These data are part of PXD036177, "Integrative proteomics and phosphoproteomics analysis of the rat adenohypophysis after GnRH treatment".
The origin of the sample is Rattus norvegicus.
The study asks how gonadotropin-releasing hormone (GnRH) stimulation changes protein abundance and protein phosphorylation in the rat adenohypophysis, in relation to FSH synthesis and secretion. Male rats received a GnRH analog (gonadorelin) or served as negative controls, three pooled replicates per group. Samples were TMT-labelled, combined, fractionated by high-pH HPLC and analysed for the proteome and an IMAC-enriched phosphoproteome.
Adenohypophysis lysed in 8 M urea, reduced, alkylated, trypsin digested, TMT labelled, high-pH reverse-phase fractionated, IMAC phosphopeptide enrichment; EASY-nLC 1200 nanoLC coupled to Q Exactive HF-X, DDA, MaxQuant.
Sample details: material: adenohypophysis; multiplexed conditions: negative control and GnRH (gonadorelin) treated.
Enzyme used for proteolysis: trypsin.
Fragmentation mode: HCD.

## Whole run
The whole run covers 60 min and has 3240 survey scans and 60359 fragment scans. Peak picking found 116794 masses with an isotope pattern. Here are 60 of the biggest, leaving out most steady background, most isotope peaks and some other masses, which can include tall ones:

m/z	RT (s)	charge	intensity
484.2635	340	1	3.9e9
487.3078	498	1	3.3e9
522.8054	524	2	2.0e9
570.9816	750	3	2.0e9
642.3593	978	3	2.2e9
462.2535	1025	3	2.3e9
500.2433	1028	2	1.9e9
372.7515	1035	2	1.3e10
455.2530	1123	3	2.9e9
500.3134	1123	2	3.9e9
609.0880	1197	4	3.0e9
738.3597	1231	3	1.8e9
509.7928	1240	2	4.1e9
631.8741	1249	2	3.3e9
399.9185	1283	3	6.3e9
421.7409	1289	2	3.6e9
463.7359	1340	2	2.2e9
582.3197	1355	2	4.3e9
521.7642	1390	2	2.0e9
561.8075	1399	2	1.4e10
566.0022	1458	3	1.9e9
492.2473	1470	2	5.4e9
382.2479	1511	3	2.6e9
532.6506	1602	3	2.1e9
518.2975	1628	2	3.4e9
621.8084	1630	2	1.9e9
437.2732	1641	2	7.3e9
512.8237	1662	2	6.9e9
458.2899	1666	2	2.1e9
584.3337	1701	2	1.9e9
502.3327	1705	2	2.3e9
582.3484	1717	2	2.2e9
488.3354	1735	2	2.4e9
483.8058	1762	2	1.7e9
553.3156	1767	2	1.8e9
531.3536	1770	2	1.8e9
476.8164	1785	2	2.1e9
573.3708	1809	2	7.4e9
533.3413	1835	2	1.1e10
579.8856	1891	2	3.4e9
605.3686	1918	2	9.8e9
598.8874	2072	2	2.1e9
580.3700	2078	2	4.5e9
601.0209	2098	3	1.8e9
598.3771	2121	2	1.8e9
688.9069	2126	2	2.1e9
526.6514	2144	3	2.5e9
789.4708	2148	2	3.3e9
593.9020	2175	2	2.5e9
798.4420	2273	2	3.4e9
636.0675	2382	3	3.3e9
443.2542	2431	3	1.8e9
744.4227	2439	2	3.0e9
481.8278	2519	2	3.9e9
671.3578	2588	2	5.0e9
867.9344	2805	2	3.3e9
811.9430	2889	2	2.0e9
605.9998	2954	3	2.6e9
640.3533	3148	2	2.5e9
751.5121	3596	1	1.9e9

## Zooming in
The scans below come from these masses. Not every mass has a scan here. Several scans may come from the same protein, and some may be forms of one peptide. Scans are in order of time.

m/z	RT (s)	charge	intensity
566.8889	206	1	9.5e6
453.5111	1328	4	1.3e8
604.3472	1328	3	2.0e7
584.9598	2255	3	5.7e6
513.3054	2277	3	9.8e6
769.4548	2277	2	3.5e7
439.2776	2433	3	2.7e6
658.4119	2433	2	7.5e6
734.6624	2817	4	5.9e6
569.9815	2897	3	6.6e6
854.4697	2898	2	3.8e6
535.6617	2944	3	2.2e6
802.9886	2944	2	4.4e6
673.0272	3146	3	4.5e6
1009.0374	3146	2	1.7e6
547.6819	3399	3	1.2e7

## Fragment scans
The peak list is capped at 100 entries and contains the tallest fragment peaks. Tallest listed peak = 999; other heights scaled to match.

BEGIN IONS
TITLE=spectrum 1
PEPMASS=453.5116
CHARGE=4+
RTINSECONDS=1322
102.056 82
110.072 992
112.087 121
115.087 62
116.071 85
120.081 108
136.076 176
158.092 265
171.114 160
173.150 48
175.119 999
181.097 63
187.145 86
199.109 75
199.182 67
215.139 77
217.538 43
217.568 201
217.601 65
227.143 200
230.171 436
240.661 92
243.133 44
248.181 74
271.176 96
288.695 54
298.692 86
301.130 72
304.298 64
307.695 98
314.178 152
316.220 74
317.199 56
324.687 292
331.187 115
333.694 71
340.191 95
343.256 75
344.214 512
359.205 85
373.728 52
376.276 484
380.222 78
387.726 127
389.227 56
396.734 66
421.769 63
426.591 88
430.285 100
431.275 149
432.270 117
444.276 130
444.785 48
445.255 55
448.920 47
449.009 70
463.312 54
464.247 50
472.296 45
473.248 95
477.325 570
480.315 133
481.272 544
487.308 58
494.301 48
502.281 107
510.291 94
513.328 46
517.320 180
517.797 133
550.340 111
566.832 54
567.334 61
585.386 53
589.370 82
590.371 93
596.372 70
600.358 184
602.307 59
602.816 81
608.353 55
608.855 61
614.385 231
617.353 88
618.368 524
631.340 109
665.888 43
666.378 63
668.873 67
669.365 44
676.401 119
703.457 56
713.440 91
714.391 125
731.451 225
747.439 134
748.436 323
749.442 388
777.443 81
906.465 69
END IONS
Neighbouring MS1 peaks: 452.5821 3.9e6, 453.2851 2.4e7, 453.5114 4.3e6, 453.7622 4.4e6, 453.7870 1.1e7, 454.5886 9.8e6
Peaks accounted for: 376.276 is y1, 477.325 is y2, 614.385 is y3, 307.695 is y3 2+, 777.443 is y4, 389.227 is y4 2+, 510.291 is y6 2+, 566.832 is y7 2+, 617.353 is y8 2+, 665.888 is y9 2+, 344.214 is b1, 481.272 is b2, 340.191 is b4 2+, 396.734 is b5 2+, 517.797 is b7 2+, 596.372 is y3-H2O, 298.692 is y3-H2O 2+, 380.222 is y4-H2O 2+, 608.353 is y8-H2O 2+, 464.247 is b2-NH3, 331.187 is b4-H2O 2+, 387.726 is b5-H2O 2+, 316.220 is a1, 449.009 is parent-H2O 4+, 102.056 is imm(E), 110.072 is imm(H), 136.076 is imm(Y), 230.171 is cleaved tag, 567.334 is y7 2+ M+1, 608.855 is y8-H2O 2+ M+1
Top hit: [TMT6plex]-NHPTLIEYHTK[TMT6plex], very strong
Source protein: Apolipoprotein A-I (Apoa1, P04639)

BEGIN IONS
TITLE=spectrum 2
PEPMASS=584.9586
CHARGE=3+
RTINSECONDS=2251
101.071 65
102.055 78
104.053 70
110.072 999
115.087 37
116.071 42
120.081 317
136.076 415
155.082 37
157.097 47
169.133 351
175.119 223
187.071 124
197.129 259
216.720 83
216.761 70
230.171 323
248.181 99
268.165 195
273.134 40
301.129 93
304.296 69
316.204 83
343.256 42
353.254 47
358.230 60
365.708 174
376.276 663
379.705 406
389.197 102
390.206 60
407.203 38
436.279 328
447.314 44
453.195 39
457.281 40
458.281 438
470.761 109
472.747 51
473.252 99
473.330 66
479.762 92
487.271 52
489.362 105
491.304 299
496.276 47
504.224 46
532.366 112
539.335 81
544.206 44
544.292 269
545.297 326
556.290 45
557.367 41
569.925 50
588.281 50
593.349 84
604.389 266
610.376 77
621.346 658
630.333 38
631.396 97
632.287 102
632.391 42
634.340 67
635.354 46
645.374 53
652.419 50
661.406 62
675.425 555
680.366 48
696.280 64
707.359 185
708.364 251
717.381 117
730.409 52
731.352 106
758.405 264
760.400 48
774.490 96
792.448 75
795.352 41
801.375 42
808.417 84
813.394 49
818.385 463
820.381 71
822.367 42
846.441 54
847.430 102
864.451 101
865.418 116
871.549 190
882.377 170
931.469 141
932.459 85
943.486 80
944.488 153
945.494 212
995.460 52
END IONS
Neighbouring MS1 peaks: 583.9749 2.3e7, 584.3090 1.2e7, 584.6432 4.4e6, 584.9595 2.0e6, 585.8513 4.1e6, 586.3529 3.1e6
Peaks accounted for: 175.119 is y1, 453.195 is y3, 696.280 is y5, 795.352 is y6, 882.377 is y7, 995.460 is y8, 343.256 is b1, 458.281 is b2, 621.346 is b3, 758.405 is b4, 379.705 is b4 2+, 479.762 is b6 2+, 389.197 is y3-CH4SO, 504.224 is y4-CH4SO, 731.352 is y6-CH4SO, 818.385 is y7-CH4SO, 931.469 is y8-CH4SO, 470.761 is b6-H2O 2+, 593.349 is a3, 730.409 is a4, 101.071 is imm(Q), 104.053 is imm(M), 110.072 is imm(H), 136.076 is imm(Y), 230.171 is cleaved tag
Top hit: [TMT6plex]-LDYHISVQDM[Oxidation]MR, weak; else [TMT6plex]-LDYHISVQDMM[Oxidation]R, weak
Source protein: ATP synthase peripheral stalk subunit b, mitochondrial (Atp5pb, P19511)

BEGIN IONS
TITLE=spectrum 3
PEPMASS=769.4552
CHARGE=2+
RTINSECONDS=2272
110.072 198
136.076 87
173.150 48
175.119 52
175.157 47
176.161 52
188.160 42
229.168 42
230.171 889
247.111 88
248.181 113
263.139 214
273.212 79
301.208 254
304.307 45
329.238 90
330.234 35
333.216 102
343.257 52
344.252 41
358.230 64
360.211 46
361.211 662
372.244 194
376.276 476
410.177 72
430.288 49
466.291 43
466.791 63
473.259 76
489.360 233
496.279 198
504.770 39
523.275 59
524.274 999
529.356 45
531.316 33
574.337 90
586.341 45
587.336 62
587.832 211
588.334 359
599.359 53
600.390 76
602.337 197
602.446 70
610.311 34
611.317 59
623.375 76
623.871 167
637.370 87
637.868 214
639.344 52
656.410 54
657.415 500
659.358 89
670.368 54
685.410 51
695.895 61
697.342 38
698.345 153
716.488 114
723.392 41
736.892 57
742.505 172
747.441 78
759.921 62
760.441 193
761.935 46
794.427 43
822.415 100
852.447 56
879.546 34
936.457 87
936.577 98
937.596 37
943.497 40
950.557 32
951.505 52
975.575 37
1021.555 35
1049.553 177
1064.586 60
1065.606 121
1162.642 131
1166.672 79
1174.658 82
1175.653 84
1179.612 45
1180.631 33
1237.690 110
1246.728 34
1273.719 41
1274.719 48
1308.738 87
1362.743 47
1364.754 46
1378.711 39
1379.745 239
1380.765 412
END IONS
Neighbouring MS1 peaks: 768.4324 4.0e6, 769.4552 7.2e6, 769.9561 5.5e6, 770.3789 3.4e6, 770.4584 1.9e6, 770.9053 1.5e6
Peaks accounted for: 376.276 is y1, 489.360 is y2, 602.446 is y3, 716.488 is y4, 879.546 is y5, 936.577 is y6, 1065.606 is y7, 1166.672 is y8, 1237.690 is y9, 301.208 is b1, 372.244 is b2, 602.337 is b4, 659.358 is b5, 822.415 is b6, 936.457 is b7, 1049.553 is b8, 1162.642 is b9, 273.212 is a1, 344.252 is a2, 574.337 is a4, 794.427 is a6, 1021.555 is a8, 760.441 is parent-H2O 2+, 136.076 is imm(Y), 230.171 is cleaved tag
Top hit: [TMT6plex]-AATEGYNILK[TMT6plex], very strong
Source protein: Isoaspartyl peptidase/L-asparaginase (Asrgl1, Q8VI04)

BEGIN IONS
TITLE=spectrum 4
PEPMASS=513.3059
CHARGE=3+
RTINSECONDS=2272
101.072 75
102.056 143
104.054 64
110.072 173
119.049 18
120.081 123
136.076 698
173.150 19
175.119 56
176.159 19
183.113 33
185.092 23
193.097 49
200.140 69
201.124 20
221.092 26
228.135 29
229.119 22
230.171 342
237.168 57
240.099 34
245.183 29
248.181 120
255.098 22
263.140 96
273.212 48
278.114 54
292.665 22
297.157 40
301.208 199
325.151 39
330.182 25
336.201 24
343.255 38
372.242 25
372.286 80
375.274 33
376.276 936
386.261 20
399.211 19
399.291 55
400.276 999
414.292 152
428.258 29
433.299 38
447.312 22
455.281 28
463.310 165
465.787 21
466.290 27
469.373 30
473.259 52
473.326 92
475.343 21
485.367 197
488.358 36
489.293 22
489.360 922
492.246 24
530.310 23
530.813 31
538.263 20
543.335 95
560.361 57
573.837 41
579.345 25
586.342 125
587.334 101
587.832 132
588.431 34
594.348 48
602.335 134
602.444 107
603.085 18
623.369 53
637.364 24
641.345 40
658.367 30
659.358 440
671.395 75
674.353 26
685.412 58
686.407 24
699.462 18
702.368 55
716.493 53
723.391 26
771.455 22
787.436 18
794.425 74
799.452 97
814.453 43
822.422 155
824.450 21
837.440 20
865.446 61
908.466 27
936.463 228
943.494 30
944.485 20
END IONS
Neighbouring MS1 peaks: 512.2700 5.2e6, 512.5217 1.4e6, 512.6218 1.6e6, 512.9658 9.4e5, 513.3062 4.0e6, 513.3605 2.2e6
The same neutral mass as scan 3, in a different charge state and at about the same time. The peaks in common include that scan's b4, b5, b6, b7, y1, y2, y3 and y4.
Peaks accounted for: 376.276 is y1, 489.360 is y2, 245.183 is y2 2+, 602.444 is y3, 716.493 is y4, 301.208 is b1, 372.242 is b2, 602.335 is b4, 659.358 is b5, 822.422 is b6, 936.463 is b7, 699.462 is y4-NH3, 455.281 is b3-H2O, 641.345 is b5-H2O, 273.212 is a1, 794.425 is a6, 908.466 is a7, 193.097 is GY-CO internal, 200.140 is NI-CO internal, 221.092 is GY internal, 228.135 is NI internal, 278.114 is YN internal, 102.056 is imm(E), 136.076 is imm(Y), 230.171 is cleaved tag
Top hit: [TMT6plex]-AATEGYNILK[TMT6plex], very strong
Source protein: Isoaspartyl peptidase/L-asparaginase (Asrgl1, Q8VI04)

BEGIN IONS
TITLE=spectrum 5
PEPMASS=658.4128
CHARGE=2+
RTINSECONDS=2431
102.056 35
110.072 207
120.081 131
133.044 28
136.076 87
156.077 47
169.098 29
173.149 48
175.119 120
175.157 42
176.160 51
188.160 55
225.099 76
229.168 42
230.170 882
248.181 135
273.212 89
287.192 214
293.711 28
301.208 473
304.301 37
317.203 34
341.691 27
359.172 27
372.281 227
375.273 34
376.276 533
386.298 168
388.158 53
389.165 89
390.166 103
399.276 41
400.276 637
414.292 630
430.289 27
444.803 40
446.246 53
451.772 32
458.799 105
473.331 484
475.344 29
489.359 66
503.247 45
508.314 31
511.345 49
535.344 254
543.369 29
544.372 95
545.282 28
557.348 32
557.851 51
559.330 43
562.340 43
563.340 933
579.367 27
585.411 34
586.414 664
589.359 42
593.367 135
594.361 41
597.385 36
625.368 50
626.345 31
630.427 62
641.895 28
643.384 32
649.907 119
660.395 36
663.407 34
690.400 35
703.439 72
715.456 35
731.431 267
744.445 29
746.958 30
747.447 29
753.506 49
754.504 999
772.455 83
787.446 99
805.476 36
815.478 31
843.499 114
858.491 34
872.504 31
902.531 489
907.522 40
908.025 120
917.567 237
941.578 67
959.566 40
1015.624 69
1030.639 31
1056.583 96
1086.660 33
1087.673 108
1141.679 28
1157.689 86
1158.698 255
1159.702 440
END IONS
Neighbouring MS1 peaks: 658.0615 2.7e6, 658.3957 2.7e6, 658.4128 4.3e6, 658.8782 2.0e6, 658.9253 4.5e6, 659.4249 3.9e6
Peaks accounted for: 376.276 is y1, 473.331 is y2, 544.372 is y3, 805.476 is y5, 902.531 is y6, 451.772 is y6 2+, 1015.624 is y7, 508.314 is y7 2+, 301.208 is b1, 414.292 is b2, 511.345 is b3, 772.455 is b5, 843.499 is b6, 273.212 is a1, 386.298 is a2, 649.907 is parent-NH3 2+, 359.172 is PFN internal, 120.081 is imm(F), 230.170 is cleaved tag
Top hit: [TMT6plex]-ALPFNAPK[TMT6plex], strong
Source protein: Uncharacterized protein RGD1310931_predicted (Ccdc124, A6K9Y9)

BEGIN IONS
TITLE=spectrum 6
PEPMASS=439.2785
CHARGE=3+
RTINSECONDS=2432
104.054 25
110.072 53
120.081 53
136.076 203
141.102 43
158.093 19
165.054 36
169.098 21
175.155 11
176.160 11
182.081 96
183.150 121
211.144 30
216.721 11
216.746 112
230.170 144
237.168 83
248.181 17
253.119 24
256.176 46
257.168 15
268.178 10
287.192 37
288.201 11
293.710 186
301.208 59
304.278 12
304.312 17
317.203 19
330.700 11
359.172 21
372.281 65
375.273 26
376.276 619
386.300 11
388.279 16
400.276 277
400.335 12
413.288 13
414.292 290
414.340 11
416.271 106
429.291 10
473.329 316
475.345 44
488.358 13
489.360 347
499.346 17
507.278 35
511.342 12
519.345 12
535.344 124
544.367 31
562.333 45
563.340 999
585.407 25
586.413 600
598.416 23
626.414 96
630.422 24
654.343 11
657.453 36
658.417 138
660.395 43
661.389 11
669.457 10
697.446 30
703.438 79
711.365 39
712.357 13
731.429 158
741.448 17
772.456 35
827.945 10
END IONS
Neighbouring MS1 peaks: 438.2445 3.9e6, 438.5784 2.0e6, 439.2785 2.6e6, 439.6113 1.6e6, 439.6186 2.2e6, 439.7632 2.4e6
The same neutral mass as scan 5, in a different charge state and at about the same time. The peaks in common include that scan's b1, b2, b3, b5, y1, y2 and y3.
Peaks accounted for: 376.276 is y1, 473.329 is y2, 237.168 is y2 2+, 544.367 is y3, 301.208 is b1, 414.292 is b2, 511.342 is b3, 658.417 is b4, 772.456 is b5, 386.300 is a2, 630.422 is a4, 359.172 is PFN internal, 120.081 is imm(F), 230.170 is cleaved tag
Top hit: [TMT6plex]-ALPFNAPK[TMT6plex], very strong
Source protein: Uncharacterized protein RGD1310931_predicted (Ccdc124, A6K9Y9)

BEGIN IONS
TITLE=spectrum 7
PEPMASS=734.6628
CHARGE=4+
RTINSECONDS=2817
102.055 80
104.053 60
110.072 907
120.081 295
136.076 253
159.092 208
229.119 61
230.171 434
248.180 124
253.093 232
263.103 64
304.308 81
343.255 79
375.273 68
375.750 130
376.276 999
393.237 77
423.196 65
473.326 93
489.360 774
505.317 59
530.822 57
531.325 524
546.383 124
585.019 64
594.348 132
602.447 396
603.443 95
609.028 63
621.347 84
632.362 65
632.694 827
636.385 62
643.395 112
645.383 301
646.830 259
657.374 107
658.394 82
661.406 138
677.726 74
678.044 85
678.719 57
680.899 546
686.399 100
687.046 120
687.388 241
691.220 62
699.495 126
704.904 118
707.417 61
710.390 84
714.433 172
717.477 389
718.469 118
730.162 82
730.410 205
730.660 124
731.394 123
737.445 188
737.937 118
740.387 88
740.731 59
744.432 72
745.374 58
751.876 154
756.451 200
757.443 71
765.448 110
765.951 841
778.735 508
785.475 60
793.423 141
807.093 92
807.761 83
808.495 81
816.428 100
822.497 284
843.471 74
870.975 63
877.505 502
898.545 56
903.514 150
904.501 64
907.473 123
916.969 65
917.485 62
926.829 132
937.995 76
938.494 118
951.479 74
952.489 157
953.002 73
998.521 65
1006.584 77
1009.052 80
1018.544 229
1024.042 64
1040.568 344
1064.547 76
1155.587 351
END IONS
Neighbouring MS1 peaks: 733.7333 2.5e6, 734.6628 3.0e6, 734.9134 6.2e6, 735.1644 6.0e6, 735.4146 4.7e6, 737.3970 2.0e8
Peaks accounted for: 376.276 is y1, 489.360 is y2, 602.447 is y3, 717.477 is y4, 877.505 is y5, 1040.568 is y6, 1155.587 is y7, 646.830 is y8 2+, 937.995 is y14 2+, 393.237 is b1, 375.750 is b2 2+, 531.325 is b5 2+, 645.383 is b7 2+, 680.899 is b8 2+, 737.445 is b9 2+, 765.951 is b10 2+, 822.497 is b11 2+, 594.348 is b12 3+, 632.694 is b13 3+, 687.046 is b14 3+, 740.387 is b15 3+, 778.735 is b16 3+, 816.428 is b17 3+, 636.385 is b7-H2O 2+, 757.443 is b10-NH3 2+, 730.162 is parent-H2O 4+, 730.410 is parent-NH3 4+, 229.119 is VE internal, 253.093 is HD internal, 423.196 is GLHD internal, 102.055 is imm(E), 110.072 is imm(H), 136.076 is imm(Y), 230.171 is cleaved tag, 730.660 is parent-NH3 4+ M+1, 938.494 is y14 2+ M+1
Top hit: [TMT6plex]-YK[TMT6plex]PVDVEALGLHDYC[Carbamidomethyl]DIIK[TMT6plex], very strong
Source protein: Bromodomain containing 4 (Brd4, D3ZGX8)

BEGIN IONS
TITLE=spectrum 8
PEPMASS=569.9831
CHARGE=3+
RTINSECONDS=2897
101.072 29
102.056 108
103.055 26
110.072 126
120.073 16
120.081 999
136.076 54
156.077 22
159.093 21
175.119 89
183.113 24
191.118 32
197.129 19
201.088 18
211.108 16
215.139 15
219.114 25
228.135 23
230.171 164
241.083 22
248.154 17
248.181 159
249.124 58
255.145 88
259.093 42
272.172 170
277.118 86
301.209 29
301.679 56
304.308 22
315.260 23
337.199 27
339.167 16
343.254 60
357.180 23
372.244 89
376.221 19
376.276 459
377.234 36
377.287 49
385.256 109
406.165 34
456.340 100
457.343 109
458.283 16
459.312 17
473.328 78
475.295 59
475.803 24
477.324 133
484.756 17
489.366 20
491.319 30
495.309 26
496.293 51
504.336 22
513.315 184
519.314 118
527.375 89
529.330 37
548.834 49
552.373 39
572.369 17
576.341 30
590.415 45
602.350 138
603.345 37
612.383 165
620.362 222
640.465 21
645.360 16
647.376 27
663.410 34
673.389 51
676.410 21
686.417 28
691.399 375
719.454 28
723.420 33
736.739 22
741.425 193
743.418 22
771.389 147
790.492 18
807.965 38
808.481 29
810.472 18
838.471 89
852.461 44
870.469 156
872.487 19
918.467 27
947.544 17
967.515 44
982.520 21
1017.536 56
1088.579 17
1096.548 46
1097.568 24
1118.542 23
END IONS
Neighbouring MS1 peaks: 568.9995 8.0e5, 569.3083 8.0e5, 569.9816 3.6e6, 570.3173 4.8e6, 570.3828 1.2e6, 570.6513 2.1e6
Peaks accounted for: 175.119 is y1, 272.172 is y2, 385.256 is y3, 513.315 is y4, 612.383 is y5, 741.425 is y6, 870.469 is y7, 1017.536 is y8, 1088.579 is y9, 301.209 is b1, 372.244 is b2, 519.314 is b3, 620.362 is b4, 691.399 is b5, 838.471 is b6, 967.515 is b7, 1096.548 is b8, 255.145 is y2-NH3, 496.293 is y4-NH3, 723.420 is y6-H2O, 852.461 is y7-H2O, 602.350 is b4-H2O, 673.389 is b5-H2O, 491.319 is a3, 810.472 is a6, 191.118 is AF-CO internal, 219.114 is AF internal, 228.135 is VQ internal, 241.083 is EE-H2O internal, 249.124 is FT internal, 259.093 is EE internal, 277.118 is FE internal, 339.167 is EVQ-H2O internal, 357.180 is EVQ internal, 406.165 is FEE internal, 101.072 is imm(Q), 102.056 is imm(E), 120.081 is imm(F), 230.171 is cleaved tag
Top hit: [TMT6plex]-AAFTAFEEVQLPR, very strong
Source protein: Uncharacterized protein RGD1310931_predicted (Ccdc124, A6K9Y9)

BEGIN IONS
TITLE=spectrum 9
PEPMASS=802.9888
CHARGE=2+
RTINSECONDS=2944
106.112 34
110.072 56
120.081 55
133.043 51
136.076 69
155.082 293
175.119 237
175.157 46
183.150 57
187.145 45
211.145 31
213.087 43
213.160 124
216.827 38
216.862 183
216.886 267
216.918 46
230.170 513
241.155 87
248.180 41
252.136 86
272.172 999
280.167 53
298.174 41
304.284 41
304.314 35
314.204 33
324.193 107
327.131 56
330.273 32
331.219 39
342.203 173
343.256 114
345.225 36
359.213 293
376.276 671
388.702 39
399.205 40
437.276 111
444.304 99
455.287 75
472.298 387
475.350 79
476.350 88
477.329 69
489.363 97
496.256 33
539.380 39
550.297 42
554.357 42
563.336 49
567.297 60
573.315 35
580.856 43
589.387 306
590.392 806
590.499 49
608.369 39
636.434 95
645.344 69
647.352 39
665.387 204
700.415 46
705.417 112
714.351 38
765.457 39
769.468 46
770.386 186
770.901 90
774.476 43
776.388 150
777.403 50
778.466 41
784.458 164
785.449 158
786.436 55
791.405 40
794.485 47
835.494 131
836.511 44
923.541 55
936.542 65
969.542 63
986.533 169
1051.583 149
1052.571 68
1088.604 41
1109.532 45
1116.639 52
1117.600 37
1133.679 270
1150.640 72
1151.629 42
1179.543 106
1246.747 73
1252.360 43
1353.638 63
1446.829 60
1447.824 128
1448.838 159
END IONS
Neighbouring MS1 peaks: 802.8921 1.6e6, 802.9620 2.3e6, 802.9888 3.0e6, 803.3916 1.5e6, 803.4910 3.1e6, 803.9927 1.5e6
Peaks accounted for: 376.276 is y1, 489.363 is y2, 636.434 is y3, 836.511 is y5, 923.541 is y6, 1133.679 is y8, 359.213 is b1, 472.298 is b2, 769.468 is b5, 969.542 is b7, 331.219 is a1, 444.304 is a2, 280.167 is PLS-H2O internal, 298.174 is PLS internal, 120.081 is imm(F), 230.170 is cleaved tag
Top hit: [TMT6plex]-ELPLSAEFLK[TMT6plex], very strong
Source protein: tRNA (32-2'-O)-methyltransferase regulator THADA (Thada, A0ABK0L617)

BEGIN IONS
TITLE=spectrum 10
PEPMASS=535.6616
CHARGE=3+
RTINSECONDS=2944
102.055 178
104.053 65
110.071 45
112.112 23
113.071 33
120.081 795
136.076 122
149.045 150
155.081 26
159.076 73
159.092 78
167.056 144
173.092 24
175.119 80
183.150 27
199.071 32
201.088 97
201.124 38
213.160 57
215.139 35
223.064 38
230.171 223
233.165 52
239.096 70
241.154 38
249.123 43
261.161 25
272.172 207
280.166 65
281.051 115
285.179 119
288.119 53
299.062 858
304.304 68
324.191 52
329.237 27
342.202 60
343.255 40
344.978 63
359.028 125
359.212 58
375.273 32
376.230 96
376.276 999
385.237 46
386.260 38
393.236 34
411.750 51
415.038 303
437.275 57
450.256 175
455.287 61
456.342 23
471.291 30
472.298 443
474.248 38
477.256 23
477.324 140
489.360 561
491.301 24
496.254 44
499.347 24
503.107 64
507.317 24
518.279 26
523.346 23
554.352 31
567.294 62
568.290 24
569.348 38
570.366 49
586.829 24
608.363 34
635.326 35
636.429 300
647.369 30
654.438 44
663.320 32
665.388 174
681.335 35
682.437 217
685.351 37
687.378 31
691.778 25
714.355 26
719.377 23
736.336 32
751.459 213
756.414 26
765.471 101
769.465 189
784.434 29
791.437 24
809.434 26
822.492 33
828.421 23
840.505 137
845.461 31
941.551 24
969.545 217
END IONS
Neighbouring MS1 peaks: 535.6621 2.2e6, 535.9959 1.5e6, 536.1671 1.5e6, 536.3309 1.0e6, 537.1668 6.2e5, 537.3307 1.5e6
Same neutral mass as scan 9, at another charge and at about the same time. Shared peaks include scan 9's b1, b2, b5, b7, y1, y2 and y3.
Peaks accounted for: 376.276 is y1, 489.360 is y2, 636.429 is y3, 765.471 is y4, 359.212 is b1, 472.298 is b2, 569.348 is b3, 682.437 is b4, 769.465 is b5, 840.505 is b6, 969.545 is b7, 751.459 is b5-H2O, 822.492 is b6-H2O, 654.438 is a4, 941.551 is a7, 159.076 is SA internal, 173.092 is AE-CO internal, 201.088 is AE internal, 201.124 is LS internal, 233.165 is FL-CO internal, 261.161 is FL internal, 288.119 is SAE internal, 102.055 is imm(E), 120.081 is imm(F), 230.171 is cleaved tag
Top hit: [TMT6plex]-ELPLSAEFLK[TMT6plex], very strong
Source protein: tRNA (32-2'-O)-methyltransferase regulator THADA (Thada, A0ABK0L617)

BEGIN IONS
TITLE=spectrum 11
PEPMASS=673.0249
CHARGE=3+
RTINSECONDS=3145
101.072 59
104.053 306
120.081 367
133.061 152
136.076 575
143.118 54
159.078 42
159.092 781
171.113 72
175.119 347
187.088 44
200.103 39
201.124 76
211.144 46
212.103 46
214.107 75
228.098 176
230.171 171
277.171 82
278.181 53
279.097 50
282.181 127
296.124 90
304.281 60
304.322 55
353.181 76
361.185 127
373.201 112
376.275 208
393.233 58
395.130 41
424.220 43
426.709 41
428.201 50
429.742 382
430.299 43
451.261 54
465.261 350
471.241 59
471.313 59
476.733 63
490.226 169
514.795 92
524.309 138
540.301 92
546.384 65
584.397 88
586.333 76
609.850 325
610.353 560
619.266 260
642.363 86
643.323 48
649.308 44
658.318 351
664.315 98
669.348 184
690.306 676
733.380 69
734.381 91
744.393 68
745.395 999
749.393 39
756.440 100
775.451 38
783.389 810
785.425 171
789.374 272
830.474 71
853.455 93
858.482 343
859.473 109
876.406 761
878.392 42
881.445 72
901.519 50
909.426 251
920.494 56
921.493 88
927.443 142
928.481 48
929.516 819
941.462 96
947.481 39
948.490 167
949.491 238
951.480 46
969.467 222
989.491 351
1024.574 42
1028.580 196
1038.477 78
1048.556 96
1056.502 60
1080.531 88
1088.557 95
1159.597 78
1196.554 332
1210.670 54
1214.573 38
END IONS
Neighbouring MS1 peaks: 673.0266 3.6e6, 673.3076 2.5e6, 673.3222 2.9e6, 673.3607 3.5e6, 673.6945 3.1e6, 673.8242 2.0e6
Peaks accounted for: 175.119 is y1, 361.185 is y3, 490.226 is y4, 619.266 is y5, 690.306 is y6, 789.374 is y7, 876.406 is y8, 989.491 is y9, 1088.557 is y10, 1159.597 is y11, 745.395 is b5, 858.482 is b6, 929.516 is b7, 1028.580 is b8, 901.519 is a7, 230.171 is cleaved tag
Top hit: [TMT6plex]-TVEDAIAVLSVAEEADR, very strong
Source protein: Uncharacterized protein RGD1310931_predicted (Ccdc124, A6K9Y9)

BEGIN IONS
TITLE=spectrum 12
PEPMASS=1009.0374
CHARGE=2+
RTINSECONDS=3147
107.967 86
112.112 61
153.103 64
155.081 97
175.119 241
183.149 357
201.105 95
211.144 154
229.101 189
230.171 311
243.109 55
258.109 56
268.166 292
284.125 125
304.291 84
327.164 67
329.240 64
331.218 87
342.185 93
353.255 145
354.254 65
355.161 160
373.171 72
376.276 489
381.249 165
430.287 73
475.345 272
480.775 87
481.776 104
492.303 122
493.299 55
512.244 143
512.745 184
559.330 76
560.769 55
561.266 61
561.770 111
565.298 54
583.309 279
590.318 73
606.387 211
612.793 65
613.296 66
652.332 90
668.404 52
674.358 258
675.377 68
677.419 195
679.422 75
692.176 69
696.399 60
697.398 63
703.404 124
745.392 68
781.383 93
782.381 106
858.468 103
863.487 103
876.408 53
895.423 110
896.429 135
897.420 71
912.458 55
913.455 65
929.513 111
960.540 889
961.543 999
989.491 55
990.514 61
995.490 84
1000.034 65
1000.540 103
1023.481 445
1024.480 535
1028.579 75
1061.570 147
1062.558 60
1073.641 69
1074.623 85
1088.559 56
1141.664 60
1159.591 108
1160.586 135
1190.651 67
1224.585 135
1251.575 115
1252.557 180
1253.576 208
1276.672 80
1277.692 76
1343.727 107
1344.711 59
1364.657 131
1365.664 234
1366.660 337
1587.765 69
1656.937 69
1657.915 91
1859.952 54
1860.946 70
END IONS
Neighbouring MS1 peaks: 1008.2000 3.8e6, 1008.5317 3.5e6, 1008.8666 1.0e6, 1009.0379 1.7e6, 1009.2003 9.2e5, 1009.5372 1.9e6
The same neutral mass as scan 11, at another charge and at about the same time. Recurring here: that scan's b6, b7, b8, y1, y8, y9, y10 and y11.
Peaks accounted for: 175.119 is y1, 876.408 is y8, 989.491 is y9, 1088.559 is y10, 1159.591 is y11, 1343.727 is y13, 1587.765 is y15, 331.218 is b1, 430.287 is b2, 559.330 is b3, 674.358 is b4, 745.392 is b5, 858.468 is b6, 929.513 is b7, 1028.579 is b8, 1141.664 is b9, 1000.034 is parent-H2O 2+, 230.171 is cleaved tag, 1000.540 is parent-H2O 2+ M+1, 1160.586 is y11 M+1
Top hit: [TMT6plex]-TVEDAIAVLSVAEEADR, strong
Source protein: Uncharacterized protein RGD1310931_predicted (Ccdc124, A6K9Y9)

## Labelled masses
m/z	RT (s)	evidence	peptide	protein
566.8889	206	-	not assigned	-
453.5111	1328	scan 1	[TMT6plex]-NHPTLIEYHTK[TMT6plex]	Apoa1
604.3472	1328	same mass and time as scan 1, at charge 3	[TMT6plex]-NHPTLIEYHTK[TMT6plex]	Apoa1
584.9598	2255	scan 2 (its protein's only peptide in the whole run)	[TMT6plex]-LDYHISVQDM[Oxidation]MR (site uncertain)	Atp5pb (rests on one peptide)
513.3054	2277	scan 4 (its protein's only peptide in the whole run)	[TMT6plex]-AATEGYNILK[TMT6plex]	Asrgl1 (rests on one peptide)
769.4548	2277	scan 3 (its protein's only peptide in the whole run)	[TMT6plex]-AATEGYNILK[TMT6plex]	Asrgl1 (rests on one peptide)
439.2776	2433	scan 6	[TMT6plex]-ALPFNAPK[TMT6plex]	Ccdc124
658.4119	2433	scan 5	[TMT6plex]-ALPFNAPK[TMT6plex]	Ccdc124
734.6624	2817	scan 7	[TMT6plex]-YK[TMT6plex]PVDVEALGLHDYC[Carbamidomethyl]DIIK[TMT6plex]	Brd4
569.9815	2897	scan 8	[TMT6plex]-AAFTAFEEVQLPR	Ccdc124
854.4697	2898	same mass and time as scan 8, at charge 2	[TMT6plex]-AAFTAFEEVQLPR	Ccdc124
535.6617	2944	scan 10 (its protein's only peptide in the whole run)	[TMT6plex]-ELPLSAEFLK[TMT6plex]	Thada (rests on one peptide)
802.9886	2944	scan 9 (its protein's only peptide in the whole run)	[TMT6plex]-ELPLSAEFLK[TMT6plex]	Thada (rests on one peptide)
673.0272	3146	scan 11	[TMT6plex]-TVEDAIAVLSVAEEADR	Ccdc124
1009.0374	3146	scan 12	[TMT6plex]-TVEDAIAVLSVAEEADR	Ccdc124
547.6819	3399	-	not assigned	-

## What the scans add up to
- Scans 5, 6, 8, 11 and 12: 3 peptides of Uncharacterized protein RGD1310931_predicted (Ccdc124, A6K9Y9). These scans cover residues 141-157, 165-177 and 210-217 of its 217 residues.